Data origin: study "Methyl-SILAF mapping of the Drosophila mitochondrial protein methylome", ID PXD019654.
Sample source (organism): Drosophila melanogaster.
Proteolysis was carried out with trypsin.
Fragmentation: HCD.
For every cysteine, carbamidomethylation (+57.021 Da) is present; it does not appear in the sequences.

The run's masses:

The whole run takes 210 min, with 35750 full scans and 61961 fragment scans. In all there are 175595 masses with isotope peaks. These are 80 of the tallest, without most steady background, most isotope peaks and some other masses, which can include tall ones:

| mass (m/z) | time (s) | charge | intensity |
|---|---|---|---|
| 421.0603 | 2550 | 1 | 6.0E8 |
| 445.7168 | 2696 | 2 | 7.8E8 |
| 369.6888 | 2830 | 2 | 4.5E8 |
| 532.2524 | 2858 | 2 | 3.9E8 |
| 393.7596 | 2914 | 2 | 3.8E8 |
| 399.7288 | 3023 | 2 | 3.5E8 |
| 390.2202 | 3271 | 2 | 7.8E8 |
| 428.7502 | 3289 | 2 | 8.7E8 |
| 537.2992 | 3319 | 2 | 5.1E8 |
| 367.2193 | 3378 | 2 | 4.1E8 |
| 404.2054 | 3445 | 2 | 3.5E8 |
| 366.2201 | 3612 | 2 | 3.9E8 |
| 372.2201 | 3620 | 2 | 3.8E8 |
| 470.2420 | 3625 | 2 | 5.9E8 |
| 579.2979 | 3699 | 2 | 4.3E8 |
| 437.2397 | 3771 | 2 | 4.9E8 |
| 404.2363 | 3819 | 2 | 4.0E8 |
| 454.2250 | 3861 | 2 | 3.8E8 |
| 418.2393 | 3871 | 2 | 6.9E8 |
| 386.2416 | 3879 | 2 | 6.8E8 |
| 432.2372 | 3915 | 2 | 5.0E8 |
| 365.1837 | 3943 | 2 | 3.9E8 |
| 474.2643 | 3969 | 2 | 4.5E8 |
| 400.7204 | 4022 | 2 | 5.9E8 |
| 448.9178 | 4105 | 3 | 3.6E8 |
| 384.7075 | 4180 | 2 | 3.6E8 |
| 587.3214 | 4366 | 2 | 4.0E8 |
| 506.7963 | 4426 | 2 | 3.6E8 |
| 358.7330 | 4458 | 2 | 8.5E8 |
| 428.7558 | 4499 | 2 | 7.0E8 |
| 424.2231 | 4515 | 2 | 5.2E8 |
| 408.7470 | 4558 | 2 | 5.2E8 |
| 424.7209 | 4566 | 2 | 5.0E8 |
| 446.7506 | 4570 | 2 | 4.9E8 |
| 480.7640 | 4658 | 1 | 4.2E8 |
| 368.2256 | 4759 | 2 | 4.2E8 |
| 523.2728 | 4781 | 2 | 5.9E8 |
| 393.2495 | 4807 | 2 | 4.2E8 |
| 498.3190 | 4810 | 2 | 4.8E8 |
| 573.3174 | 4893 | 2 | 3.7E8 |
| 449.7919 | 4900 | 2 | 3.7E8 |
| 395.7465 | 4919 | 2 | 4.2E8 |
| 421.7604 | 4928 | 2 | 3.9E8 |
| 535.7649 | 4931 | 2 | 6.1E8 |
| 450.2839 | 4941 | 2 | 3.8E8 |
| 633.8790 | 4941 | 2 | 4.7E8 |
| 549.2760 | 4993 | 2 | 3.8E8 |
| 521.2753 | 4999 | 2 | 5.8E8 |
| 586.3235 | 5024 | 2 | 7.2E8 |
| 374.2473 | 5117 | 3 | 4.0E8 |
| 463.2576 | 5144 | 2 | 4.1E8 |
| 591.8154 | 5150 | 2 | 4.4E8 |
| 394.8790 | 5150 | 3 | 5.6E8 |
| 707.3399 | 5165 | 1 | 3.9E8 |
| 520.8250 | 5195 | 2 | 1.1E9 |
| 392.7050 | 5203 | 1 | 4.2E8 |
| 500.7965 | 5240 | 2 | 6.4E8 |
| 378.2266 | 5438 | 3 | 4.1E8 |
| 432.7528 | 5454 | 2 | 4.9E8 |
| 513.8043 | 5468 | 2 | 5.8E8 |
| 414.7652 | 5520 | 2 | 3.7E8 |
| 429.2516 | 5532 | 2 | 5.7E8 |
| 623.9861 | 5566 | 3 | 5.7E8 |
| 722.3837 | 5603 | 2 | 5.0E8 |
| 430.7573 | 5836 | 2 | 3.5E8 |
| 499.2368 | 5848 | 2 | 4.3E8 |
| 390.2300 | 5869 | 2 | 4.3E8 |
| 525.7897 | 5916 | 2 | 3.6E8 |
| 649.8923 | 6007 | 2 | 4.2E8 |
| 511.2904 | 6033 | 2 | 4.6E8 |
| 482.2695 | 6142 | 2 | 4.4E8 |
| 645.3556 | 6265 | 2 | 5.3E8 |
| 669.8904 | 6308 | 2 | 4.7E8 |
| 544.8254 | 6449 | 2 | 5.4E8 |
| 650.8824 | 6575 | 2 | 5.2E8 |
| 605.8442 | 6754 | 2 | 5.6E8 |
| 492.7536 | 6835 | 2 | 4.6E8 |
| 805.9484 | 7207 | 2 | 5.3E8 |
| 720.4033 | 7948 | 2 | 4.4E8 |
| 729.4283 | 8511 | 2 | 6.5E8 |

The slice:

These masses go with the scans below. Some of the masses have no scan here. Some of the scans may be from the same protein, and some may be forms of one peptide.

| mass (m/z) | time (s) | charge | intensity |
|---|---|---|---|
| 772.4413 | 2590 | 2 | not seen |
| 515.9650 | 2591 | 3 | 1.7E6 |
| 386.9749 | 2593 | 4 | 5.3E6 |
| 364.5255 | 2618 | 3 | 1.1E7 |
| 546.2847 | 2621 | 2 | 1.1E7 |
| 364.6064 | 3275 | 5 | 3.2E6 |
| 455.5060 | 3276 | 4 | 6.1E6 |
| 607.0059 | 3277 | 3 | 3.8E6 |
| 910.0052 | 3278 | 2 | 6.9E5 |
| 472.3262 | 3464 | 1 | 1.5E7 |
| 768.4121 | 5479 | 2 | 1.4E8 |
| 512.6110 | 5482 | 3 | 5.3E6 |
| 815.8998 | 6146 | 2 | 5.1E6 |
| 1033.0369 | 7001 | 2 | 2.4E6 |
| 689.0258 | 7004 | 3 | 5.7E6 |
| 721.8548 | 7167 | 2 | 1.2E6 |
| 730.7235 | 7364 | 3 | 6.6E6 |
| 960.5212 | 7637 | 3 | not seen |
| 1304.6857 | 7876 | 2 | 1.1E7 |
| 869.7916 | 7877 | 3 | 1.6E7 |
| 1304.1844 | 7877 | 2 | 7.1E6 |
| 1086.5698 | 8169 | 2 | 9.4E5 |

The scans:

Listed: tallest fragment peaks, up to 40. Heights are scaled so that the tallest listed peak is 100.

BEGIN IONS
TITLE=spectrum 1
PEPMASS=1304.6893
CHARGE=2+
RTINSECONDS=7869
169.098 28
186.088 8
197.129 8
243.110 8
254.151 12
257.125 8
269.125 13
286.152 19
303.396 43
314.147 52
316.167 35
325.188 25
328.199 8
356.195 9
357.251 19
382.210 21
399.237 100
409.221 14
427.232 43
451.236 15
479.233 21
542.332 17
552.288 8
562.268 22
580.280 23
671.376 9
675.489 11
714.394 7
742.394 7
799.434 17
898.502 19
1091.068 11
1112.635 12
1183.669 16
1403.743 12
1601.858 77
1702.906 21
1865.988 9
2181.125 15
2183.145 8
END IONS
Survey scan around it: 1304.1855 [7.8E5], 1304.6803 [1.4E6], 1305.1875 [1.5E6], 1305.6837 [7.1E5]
Match: AGGAGIPAFYTPTGYATLVQEGGAPIK as its M+1 isotope (prob. 99%)
Source protein: Succinyl-CoA:3-ketoacid-coenzyme A transferase, mitochondrial (Scot, Q9W058)
Peaks accounted for:
* 357.25 = y(3)
* 542.33 = y(6)
* 671.38 = y(7)
* 799.43 = y(8)
* 898.50 = y(9)
* 1112.64 = y(11)
* 1183.67 = y(12)
* 1601.86 = y(16)
* 1702.91 = y(17)
* 2181.13 = y(21)
* 1091.07 = y(21)++
* 186.09 = b(3)
* 257.13 = b(4)
* 314.15 = b(5)
* 427.23 = b(6)
* 742.39 = b(9)
* 409.22 = b(6)-H2O
* 286.15 = a(5)
* 399.24 = a(6)
* 714.39 = a(9)
* 169.10 = internal-PA
* 243.11 = internal-GGAG
* 316.17 = internal-PAF
* 479.23 = internal-PAFY
* 580.28 = internal-PAFYT

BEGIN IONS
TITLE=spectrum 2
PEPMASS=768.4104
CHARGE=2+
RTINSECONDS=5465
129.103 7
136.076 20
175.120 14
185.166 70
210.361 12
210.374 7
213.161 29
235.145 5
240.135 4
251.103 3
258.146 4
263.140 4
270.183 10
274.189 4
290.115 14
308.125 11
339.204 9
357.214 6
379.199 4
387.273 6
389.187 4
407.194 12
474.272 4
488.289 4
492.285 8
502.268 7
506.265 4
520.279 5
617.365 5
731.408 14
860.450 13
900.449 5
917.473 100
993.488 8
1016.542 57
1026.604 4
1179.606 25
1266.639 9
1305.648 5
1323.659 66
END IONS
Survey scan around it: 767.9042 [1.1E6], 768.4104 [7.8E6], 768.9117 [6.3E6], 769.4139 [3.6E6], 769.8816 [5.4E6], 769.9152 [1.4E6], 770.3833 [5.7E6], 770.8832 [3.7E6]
Match: VIGSYVGENTELVR (prob. 99%)
Source protein: Succinyl-CoA:3-ketoacid-coenzyme A transferase, mitochondrial (Scot, Q9W058)
Peaks accounted for:
* 175.12 = y(1)
* 274.19 = y(2)
* 387.27 = y(3)
* 617.37 = y(5)
* 731.41 = y(6)
* 860.45 = y(7)
* 917.47 = y(8)
* 1016.54 = y(9)
* 1179.61 = y(10)
* 1266.64 = y(11)
* 1323.66 = y(12)
* 213.16 = b(2)
* 270.18 = b(3)
* 357.21 = b(4)
* 520.28 = b(5)
* 900.45 = y(8)-NH3
* 1305.65 = y(12)-H2O
* 339.20 = b(4)-H2O
* 502.27 = b(5)-H2O
* 185.17 = a(2)
* 492.29 = a(5)
* 235.15 = internal-YV-CO
* 240.14 = internal-IGS-H2O
* 251.10 = internal-SY
* 258.15 = internal-IGS
* 263.14 = internal-YV
* 290.12 = internal-GSY-H2O
* 308.13 = internal-GSY
* 407.19 = internal-GSYV
* 136.08 = imm(Y)

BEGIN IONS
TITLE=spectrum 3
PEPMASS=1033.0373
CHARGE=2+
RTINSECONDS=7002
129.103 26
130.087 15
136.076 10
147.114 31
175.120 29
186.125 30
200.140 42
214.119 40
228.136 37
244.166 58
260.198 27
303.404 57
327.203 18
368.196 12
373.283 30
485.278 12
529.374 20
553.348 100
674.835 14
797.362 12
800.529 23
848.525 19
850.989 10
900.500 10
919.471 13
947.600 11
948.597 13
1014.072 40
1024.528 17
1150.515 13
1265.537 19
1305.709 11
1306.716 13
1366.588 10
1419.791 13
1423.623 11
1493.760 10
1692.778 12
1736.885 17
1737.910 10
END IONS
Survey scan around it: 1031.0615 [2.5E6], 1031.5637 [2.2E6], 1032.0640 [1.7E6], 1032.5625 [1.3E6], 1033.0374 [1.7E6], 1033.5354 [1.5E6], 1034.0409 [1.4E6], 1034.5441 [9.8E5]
Match: NITGVSNNGGVDDTGLGVLIK + a sodium ion in place of a proton (+21.982 Da) (site open) (prob. 90%)
Source protein: Succinyl-CoA:3-ketoacid-coenzyme A transferase, mitochondrial (Scot, Q9W058)
Peaks accounted for:
* 147.11 = y(1)
* 260.20 = y(2)
* 373.28 = y(3)
* 529.37 = y(5)
* 800.53 = y(8)
* 1493.76 = y(15)
* 1736.89 = y(18)
* 919.47 = y(19)++
* 228.14 = b(2)
* 485.28 = b(5)
* 1150.52 = b(12)
* 1265.54 = b(13)
* 1366.59 = b(14)
* 1423.62 = b(15)
* 1692.78 = b(18)
* 129.10 = y(1)-H2O
* 130.09 = y(1)-NH3
* 368.20 = b(4)-H2O
* 200.14 = a(2)
* 1024.53 = precursor-NH3++
* 214.12 = internal-GGV
* 327.20 = internal-GLGV

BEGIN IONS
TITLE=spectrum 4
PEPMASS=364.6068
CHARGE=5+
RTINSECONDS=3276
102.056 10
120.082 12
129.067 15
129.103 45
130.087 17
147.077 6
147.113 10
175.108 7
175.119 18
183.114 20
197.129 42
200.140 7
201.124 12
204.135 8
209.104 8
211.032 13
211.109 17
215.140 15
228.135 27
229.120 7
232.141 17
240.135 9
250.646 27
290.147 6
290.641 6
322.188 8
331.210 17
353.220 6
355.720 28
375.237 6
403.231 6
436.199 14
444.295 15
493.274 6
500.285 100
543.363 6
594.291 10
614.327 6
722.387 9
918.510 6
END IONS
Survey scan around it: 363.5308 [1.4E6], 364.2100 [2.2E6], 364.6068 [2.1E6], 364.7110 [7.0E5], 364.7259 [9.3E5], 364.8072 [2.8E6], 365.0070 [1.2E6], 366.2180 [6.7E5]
Match: VEISSEKKPVKEFNGK (prob. 90%)
Source protein: Succinyl-CoA:3-ketoacid-coenzyme A transferase, mitochondrial (Scot, Q9W058)
Peaks accounted for:
* 147.11 = y(1)
* 204.14 = y(2)
* 594.29 = y(5)
* 722.39 = y(6)
* 918.51 = y(8)
* 493.27 = y(13)+++
* 229.12 = b(2)
* 129.10 = y(1)-H2O
* 130.09 = y(1)-NH3
* 211.11 = b(2)-H2O
* 201.12 = a(2)
* 102.06 = imm(E)
* 120.08 = imm(F)

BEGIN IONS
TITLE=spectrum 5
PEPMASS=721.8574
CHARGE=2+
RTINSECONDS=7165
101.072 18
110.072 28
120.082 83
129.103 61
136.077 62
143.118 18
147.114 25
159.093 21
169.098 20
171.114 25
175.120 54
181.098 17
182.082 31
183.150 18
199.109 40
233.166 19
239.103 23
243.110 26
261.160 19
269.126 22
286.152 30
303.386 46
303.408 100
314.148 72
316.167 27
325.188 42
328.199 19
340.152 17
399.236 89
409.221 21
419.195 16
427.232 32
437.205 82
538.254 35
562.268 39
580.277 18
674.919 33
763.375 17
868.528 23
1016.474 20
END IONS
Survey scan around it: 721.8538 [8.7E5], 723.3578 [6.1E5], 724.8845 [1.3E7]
Match: AGGAGIPAFYTPTGY (prob. 99%)
Source protein: Succinyl-CoA:3-ketoacid-coenzyme A transferase, mitochondrial (Scot, Q9W058)
Peaks accounted for:
* 182.08 = y(1)
* 239.10 = y(2)
* 340.15 = y(3)
* 437.21 = y(4)
* 538.25 = y(5)
* 1016.47 = y(9)
* 314.15 = b(5)
* 427.23 = b(6)
* 419.20 = y(4)-H2O
* 409.22 = b(6)-H2O
* 101.07 = a(2)
* 286.15 = a(5)
* 399.24 = a(6)
* 243.11 = internal-GGAG
* 316.17 = internal-PAF
* 580.28 = internal-PAFYT
* 120.08 = imm(F)
* 136.08 = imm(Y)

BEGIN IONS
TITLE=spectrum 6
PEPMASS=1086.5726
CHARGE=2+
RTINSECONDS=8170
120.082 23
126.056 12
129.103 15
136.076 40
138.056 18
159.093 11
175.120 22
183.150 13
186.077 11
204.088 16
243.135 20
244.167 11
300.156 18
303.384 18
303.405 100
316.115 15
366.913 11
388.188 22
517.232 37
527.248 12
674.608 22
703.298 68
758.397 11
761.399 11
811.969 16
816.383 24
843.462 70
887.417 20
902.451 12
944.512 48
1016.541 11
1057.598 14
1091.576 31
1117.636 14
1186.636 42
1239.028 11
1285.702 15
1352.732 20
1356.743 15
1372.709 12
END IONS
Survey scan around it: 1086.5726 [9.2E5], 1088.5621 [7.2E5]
Match: [Gln->pyro-Glu]-QYLEGELAVELTPQGTLAEK (prob. 90%)
Source protein: Succinyl-CoA:3-ketoacid-coenzyme A transferase, mitochondrial (Scot, Q9W058)
Peaks accounted for:
* 843.46 = y(8)
* 944.51 = y(9)
* 1057.60 = y(10)
* 1186.64 = y(11)
* 1285.70 = y(12)
* 1356.74 = y(13)
* 388.19 = b(3)
* 517.23 = b(4)
* 703.30 = b(6)
* 816.38 = b(7)
* 887.42 = b(8)
* 129.10 = y(1)-H2O
* 243.14 = internal-LE
* 300.16 = internal-LEG
* 316.12 = internal-EGE
* 136.08 = imm(Y)

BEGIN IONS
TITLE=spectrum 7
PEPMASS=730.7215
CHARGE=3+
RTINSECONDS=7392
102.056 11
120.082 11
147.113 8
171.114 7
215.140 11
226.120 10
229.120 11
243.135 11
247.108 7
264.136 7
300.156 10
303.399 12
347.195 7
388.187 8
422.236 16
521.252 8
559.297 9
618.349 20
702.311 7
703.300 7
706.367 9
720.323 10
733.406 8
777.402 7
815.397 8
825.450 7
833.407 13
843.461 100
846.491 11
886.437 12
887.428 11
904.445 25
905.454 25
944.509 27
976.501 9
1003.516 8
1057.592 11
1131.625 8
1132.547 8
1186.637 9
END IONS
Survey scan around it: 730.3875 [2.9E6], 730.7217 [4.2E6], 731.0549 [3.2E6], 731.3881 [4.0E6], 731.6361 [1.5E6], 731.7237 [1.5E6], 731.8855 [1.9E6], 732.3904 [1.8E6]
Match: QYLEGELAVELTPQGTLAEK as its M+1 isotope (prob. 99%)
Source protein: Succinyl-CoA:3-ketoacid-coenzyme A transferase, mitochondrial (Scot, Q9W058)
Peaks accounted for:
* 147.11 = y(1)
* 347.20 = y(3)
* 618.35 = y(6)
* 843.46 = y(8)
* 422.24 = y(8)++
* 944.51 = y(9)
* 1057.59 = y(10)
* 1186.64 = y(11)
* 720.32 = b(6)
* 833.41 = b(7)
* 904.45 = b(8)
* 1003.52 = b(9)
* 1132.55 = b(10)
* 825.45 = y(8)-H2O
* 388.19 = b(3)-NH3
* 702.31 = b(6)-H2O
* 703.30 = b(6)-NH3
* 815.40 = b(7)-H2O
* 886.44 = b(8)-H2O
* 264.14 = a(2)
* 171.11 = internal-AV
* 215.14 = internal-LT
* 226.12 = internal-PQ
* 229.12 = internal-VE
* 243.14 = internal-LE
* 300.16 = internal-LEG
* 102.06 = imm(E)
* 905.45 = b(8) 13C

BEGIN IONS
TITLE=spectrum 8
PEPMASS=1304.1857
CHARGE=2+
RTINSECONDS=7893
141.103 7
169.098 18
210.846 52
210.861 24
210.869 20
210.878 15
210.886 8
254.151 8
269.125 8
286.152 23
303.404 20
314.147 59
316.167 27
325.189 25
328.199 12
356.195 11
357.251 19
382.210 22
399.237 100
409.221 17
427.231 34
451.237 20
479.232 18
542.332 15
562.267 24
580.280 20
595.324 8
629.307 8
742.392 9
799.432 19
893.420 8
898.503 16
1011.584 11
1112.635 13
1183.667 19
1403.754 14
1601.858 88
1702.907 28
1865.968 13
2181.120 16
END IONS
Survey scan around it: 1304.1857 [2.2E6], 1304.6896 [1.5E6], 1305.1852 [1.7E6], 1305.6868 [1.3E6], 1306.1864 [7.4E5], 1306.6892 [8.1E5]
Compared with scan 5, the neutral mass is about 1164.66 Da heavier. Shared peaks include scan 5's b(5) and b(6). Shifted by that mass: that scan's y(2) to 1403.75 (y(14) here), y(4) to 1601.86 (y(16) here), y(5) to 1702.91 (y(17) here), y(9) to 2181.12 (y(21) here).
Match: AGGAGIPAFYTPTGYATLVQEGGAPIK (prob. 99%)
Source protein: Succinyl-CoA:3-ketoacid-coenzyme A transferase, mitochondrial (Scot, Q9W058)
Peaks accounted for:
* 357.25 = y(3)
* 542.33 = y(6)
* 799.43 = y(8)
* 898.50 = y(9)
* 1011.58 = y(10)
* 1112.64 = y(11)
* 1183.67 = y(12)
* 1403.75 = y(14)
* 1601.86 = y(16)
* 1702.91 = y(17)
* 1865.97 = y(18)
* 2181.12 = y(21)
* 314.15 = b(5)
* 427.23 = b(6)
* 595.32 = b(8)
* 742.39 = b(9)
* 409.22 = b(6)-H2O
* 286.15 = a(5)
* 399.24 = a(6)
* 141.10 = internal-PA-CO
* 169.10 = internal-PA
* 316.17 = internal-PAF
* 479.23 = internal-PAFY
* 580.28 = internal-PAFYT

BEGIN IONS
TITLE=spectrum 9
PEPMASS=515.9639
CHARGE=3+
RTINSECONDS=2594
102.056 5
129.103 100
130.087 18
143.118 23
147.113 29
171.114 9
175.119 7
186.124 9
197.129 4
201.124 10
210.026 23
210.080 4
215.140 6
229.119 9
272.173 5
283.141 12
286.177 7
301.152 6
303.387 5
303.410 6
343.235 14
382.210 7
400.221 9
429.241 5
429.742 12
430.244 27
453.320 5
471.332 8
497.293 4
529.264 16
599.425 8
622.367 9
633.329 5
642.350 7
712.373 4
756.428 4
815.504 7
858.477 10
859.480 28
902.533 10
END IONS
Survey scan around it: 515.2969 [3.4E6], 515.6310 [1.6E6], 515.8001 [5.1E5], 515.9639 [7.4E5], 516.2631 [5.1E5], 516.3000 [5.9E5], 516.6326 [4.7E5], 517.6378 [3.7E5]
Match: DGKVEISSEKKPVK as its M+2 isotope (prob. 99%)
Source protein: Succinyl-CoA:3-ketoacid-coenzyme A transferase, mitochondrial (Scot, Q9W058)
Peaks accounted for:
* 147.11 = y(1)
* 343.24 = y(3)
* 471.33 = y(4)
* 599.43 = y(5)
* 815.50 = y(7)
* 902.53 = y(8)
* 622.37 = y(11)++
* 301.15 = b(3)
* 400.22 = b(4)
* 529.26 = b(5)
* 642.35 = b(6)
* 129.10 = y(1)-H2O
* 130.09 = y(1)-NH3
* 453.32 = y(4)-H2O
* 283.14 = b(3)-H2O
* 382.21 = b(4)-H2O
* 102.06 = imm(E)

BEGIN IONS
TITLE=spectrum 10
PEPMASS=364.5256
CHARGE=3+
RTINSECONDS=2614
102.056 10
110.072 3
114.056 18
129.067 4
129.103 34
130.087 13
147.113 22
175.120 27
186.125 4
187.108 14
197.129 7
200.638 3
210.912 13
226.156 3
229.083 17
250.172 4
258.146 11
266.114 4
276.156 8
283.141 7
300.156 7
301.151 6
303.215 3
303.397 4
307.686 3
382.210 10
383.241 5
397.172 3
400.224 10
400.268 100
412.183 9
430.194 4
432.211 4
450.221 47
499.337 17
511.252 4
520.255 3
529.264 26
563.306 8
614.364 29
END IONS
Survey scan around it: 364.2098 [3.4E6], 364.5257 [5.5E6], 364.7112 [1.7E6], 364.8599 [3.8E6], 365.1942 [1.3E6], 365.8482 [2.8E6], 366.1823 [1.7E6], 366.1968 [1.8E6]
Match: DGKVEISSEK (prob. 99%)
Source protein: Succinyl-CoA:3-ketoacid-coenzyme A transferase, mitochondrial (Scot, Q9W058)
Peaks accounted for:
* 147.11 = y(1)
* 276.16 = y(2)
* 450.22 = y(4)
* 563.31 = y(5)
* 301.15 = b(3)
* 400.22 = b(4)
* 529.26 = b(5)
* 129.10 = y(1)-H2O
* 130.09 = y(1)-NH3
* 258.15 = y(2)-H2O
* 432.21 = y(4)-H2O
* 283.14 = b(3)-H2O
* 382.21 = b(4)-H2O
* 511.25 = b(5)-H2O
* 102.06 = imm(E)

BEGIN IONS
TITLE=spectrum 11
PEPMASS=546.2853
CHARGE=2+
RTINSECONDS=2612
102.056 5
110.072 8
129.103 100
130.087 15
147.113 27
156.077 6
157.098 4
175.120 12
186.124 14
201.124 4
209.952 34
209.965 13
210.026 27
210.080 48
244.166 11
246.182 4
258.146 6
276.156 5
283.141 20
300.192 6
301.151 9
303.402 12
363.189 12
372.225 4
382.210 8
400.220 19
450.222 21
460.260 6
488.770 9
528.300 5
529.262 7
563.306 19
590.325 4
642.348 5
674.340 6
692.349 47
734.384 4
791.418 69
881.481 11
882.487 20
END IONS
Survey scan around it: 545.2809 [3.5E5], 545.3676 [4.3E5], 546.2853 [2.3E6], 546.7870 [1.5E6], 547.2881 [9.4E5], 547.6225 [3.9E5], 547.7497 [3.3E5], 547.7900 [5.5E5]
Same neutral mass as scan 10, in a different charge state and at about the same time. The peaks in common include scan 10's b(3), b(4), b(5), y(1), y(2), y(4) and y(5).
Match: DGKVEISSEK (prob. 99%)
Source protein: Succinyl-CoA:3-ketoacid-coenzyme A transferase, mitochondrial (Scot, Q9W058)
Peaks accounted for:
* 147.11 = y(1)
* 276.16 = y(2)
* 363.19 = y(3)
* 450.22 = y(4)
* 563.31 = y(5)
* 692.35 = y(6)
* 791.42 = y(7)
* 460.26 = y(8)++
* 488.77 = y(9)++
* 301.15 = b(3)
* 400.22 = b(4)
* 529.26 = b(5)
* 642.35 = b(6)
* 129.10 = y(1)-H2O
* 130.09 = y(1)-NH3
* 258.15 = y(2)-H2O
* 674.34 = y(6)-H2O
* 283.14 = b(3)-H2O
* 382.21 = b(4)-H2O
* 372.23 = a(4)
* 186.12 = internal-GK
* 201.12 = internal-IS
* 102.06 = imm(E)

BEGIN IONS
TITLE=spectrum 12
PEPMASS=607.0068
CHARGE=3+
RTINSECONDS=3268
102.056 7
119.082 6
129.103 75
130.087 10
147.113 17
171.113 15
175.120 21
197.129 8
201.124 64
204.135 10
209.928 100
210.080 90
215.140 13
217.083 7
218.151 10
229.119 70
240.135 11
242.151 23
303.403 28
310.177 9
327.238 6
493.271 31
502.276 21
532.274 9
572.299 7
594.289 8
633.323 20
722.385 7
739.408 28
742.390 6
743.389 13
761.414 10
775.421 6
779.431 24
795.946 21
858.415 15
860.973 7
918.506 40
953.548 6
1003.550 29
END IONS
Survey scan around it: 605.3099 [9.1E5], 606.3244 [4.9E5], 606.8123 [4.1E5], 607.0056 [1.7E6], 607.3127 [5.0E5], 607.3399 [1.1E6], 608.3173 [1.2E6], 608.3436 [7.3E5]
Same neutral mass as scan 4, in a different charge state and at about the same time. Shared peaks include that scan's b(2), y(1), y(2), y(5), y(6), y(8) and y(13)+++.
Match: VEISSEKKPVKEFNGK (prob. 90%)
Source protein: Succinyl-CoA:3-ketoacid-coenzyme A transferase, mitochondrial (Scot, Q9W058)
Peaks accounted for:
* 147.11 = y(1)
* 204.14 = y(2)
* 594.29 = y(5)
* 722.39 = y(6)
* 918.51 = y(8)
* 739.41 = y(13)++
* 493.27 = y(13)+++
* 795.95 = y(14)++
* 229.12 = b(2)
* 129.10 = y(1)-H2O
* 130.09 = y(1)-NH3
* 201.12 = a(2)
* 102.06 = imm(E)

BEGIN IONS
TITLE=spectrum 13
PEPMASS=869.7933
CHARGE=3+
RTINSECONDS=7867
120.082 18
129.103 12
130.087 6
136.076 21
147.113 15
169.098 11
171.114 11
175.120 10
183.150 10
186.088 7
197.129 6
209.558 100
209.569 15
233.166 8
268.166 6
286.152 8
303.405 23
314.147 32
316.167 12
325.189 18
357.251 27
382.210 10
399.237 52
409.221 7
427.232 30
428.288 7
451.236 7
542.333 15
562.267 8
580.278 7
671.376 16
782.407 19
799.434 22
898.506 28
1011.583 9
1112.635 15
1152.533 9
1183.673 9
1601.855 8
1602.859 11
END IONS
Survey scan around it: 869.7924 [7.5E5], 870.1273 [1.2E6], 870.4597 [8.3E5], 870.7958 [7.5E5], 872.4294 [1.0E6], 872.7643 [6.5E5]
Same neutral mass as scan 8, in a different charge state and at about the same time. The peaks in common include that scan's y(3), y(6), y(8), y(9), y(10), y(11), y(12) and y(16).
Match: AGGAGIPAFYTPTGYATLVQEGGAPIK (prob. 99%)
Source protein: Succinyl-CoA:3-ketoacid-coenzyme A transferase, mitochondrial (Scot, Q9W058)
Peaks accounted for:
* 147.11 = y(1)
* 357.25 = y(3)
* 428.29 = y(4)
* 542.33 = y(6)
* 671.38 = y(7)
* 799.43 = y(8)
* 898.51 = y(9)
* 1011.58 = y(10)
* 1112.64 = y(11)
* 1183.67 = y(12)
* 1601.86 = y(16)
* 186.09 = b(3)
* 314.15 = b(5)
* 427.23 = b(6)
* 129.10 = y(1)-H2O
* 130.09 = y(1)-NH3
* 782.41 = y(8)-NH3
* 409.22 = b(6)-H2O
* 286.15 = a(5)
* 399.24 = a(6)
* 169.10 = internal-PA
* 171.11 = internal-GI
* 268.17 = internal-GIP
* 316.17 = internal-PAF
* 580.28 = internal-PAFYT
* 120.08 = imm(F)
* 136.08 = imm(Y)
* 1602.86 = y(16) 13C

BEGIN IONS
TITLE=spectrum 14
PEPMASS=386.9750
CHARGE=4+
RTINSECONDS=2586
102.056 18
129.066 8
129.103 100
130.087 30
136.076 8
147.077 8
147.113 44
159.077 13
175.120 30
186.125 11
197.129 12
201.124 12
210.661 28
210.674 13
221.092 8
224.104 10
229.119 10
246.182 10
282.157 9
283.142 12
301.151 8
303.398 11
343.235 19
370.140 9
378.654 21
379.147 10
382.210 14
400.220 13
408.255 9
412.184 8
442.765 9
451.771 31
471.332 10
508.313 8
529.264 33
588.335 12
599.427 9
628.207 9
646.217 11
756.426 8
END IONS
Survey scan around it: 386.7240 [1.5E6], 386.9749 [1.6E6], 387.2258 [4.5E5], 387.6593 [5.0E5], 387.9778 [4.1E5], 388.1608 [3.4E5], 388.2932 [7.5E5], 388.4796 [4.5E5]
Match: DGKVEISSEKKPVK as its M+1 isotope (prob. 99%)
Source protein: Succinyl-CoA:3-ketoacid-coenzyme A transferase, mitochondrial (Scot, Q9W058)
Peaks accounted for:
* 147.11 = y(1)
* 246.18 = y(2)
* 343.24 = y(3)
* 471.33 = y(4)
* 599.43 = y(5)
* 408.26 = y(7)++
* 451.77 = y(8)++
* 508.31 = y(9)++
* 301.15 = b(3)
* 400.22 = b(4)
* 529.26 = b(5)
* 129.10 = y(1)-H2O
* 130.09 = y(1)-NH3
* 442.77 = y(8)-H2O++
* 283.14 = b(3)-H2O
* 382.21 = b(4)-H2O
* 102.06 = imm(E)

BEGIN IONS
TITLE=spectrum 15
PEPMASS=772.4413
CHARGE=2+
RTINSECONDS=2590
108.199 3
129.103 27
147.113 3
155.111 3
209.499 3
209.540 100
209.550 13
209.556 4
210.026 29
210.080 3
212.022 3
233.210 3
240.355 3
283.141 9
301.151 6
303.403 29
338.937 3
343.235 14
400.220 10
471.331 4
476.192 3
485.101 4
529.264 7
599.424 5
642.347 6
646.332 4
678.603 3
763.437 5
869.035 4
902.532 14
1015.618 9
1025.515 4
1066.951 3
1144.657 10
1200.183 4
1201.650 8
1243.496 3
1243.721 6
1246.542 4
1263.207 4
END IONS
Relative to scan 11, the neutral mass is about 452.31 Da heavier. Shared peaks include scan 11's b(3), b(4), b(5), b(6) and y(1). Moved by the same mass: scan 11's y(4) to 902.53 (y(8) here), y(5) to 1015.62 (y(9) here), y(6) to 1144.66 (y(10) here), y(7) to 1243.72 (y(11) here).
Match: DGKVEISSEKKPVK (prob. 99%)
Source protein: Succinyl-CoA:3-ketoacid-coenzyme A transferase, mitochondrial (Scot, Q9W058)
Peaks accounted for:
* 147.11 = y(1)
* 343.24 = y(3)
* 471.33 = y(4)
* 599.42 = y(5)
* 902.53 = y(8)
* 1015.62 = y(9)
* 1144.66 = y(10)
* 1243.72 = y(11)
* 301.15 = b(3)
* 400.22 = b(4)
* 529.26 = b(5)
* 642.35 = b(6)
* 1201.65 = b(11)
* 129.10 = y(1)-H2O
* 283.14 = b(3)-H2O
* 763.44 = precursor-H2O++

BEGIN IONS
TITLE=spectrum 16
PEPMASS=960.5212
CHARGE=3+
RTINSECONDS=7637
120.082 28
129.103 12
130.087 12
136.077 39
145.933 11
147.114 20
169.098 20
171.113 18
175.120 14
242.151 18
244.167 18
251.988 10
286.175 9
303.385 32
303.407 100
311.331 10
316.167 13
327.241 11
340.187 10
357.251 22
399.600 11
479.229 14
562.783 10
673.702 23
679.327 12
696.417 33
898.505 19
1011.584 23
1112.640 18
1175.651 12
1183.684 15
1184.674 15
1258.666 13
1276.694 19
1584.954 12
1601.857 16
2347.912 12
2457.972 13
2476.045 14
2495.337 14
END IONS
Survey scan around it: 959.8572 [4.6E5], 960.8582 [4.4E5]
Match: IRAGGAGIPAFYTPTGYATLVQEGGAPIK as its M+3 isotope (prob. 90%)
Source protein: Succinyl-CoA:3-ketoacid-coenzyme A transferase, mitochondrial (Scot, Q9W058)
Peaks accounted for:
* 147.11 = y(1)
* 357.25 = y(3)
* 898.51 = y(9)
* 1112.64 = y(11)
* 1183.68 = y(12)
* 1601.86 = y(16)
* 696.42 = b(8)
* 1011.58 = b(11)
* 129.10 = y(1)-H2O
* 130.09 = y(1)-NH3
* 1258.67 = b(13)-NH3
* 242.15 = internal-AGI
* 316.17 = internal-PAF
* 479.23 = internal-PAFY
* 120.08 = imm(F)
* 136.08 = imm(Y)

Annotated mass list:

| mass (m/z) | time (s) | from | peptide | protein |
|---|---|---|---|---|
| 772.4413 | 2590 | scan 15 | DGKVEISSEKKPVK | Scot |
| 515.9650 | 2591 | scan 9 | DGKVEISSEKKPVK as its M+2 isotope | Scot |
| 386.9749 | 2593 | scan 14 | DGKVEISSEKKPVK as its M+1 isotope | Scot |
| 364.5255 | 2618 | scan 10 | DGKVEISSEK | Scot |
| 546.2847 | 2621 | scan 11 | DGKVEISSEK | Scot |
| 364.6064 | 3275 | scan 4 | VEISSEKKPVKEFNGK | Scot |
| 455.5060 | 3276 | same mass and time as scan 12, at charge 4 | VEISSEKKPVKEFNGK | Scot |
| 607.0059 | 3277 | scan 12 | VEISSEKKPVKEFNGK | Scot |
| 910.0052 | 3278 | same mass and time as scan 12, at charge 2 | VEISSEKKPVKEFNGK | Scot |
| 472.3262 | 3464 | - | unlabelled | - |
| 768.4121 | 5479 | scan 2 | VIGSYVGENTELVR | Scot |
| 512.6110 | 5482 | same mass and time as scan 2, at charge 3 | VIGSYVGENTELVR | Scot |
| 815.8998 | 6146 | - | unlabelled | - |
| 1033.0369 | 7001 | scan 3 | NITGVSNNGGVDDTGLGVLIK, carrying a sodium ion in place of a proton (+21.982 Da) at an undetermined site | Scot |
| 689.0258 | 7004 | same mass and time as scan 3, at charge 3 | NITGVSNNGGVDDTGLGVLIK, carrying a sodium ion in place of a proton (+21.982 Da) at an undetermined site | Scot |
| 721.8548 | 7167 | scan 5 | AGGAGIPAFYTPTGY | Scot |
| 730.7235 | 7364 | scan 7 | QYLEGELAVELTPQGTLAEK as its M+1 isotope | Scot |
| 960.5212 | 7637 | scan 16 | IRAGGAGIPAFYTPTGYATLVQEGGAPIK as its M+3 isotope | Scot |
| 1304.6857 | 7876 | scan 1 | AGGAGIPAFYTPTGYATLVQEGGAPIK as its M+1 isotope | Scot |
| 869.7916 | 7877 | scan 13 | AGGAGIPAFYTPTGYATLVQEGGAPIK | Scot |
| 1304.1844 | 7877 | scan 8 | AGGAGIPAFYTPTGYATLVQEGGAPIK | Scot |
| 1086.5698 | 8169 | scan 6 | [Gln->pyro-Glu]-QYLEGELAVELTPQGTLAEK | Scot |

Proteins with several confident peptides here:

- Scans 1, 2, 3, 4, 5, 6, 7, 8, 9, 10, 11, 12, 13, 14, 15 and 16: 9 peptides of Succinyl-CoA:3-ketoacid-coenzyme A transferase, mitochondrial (Scot, Q9W058). These scans cover residues 78-98, 105-167 and 171-189 of its 516 residues.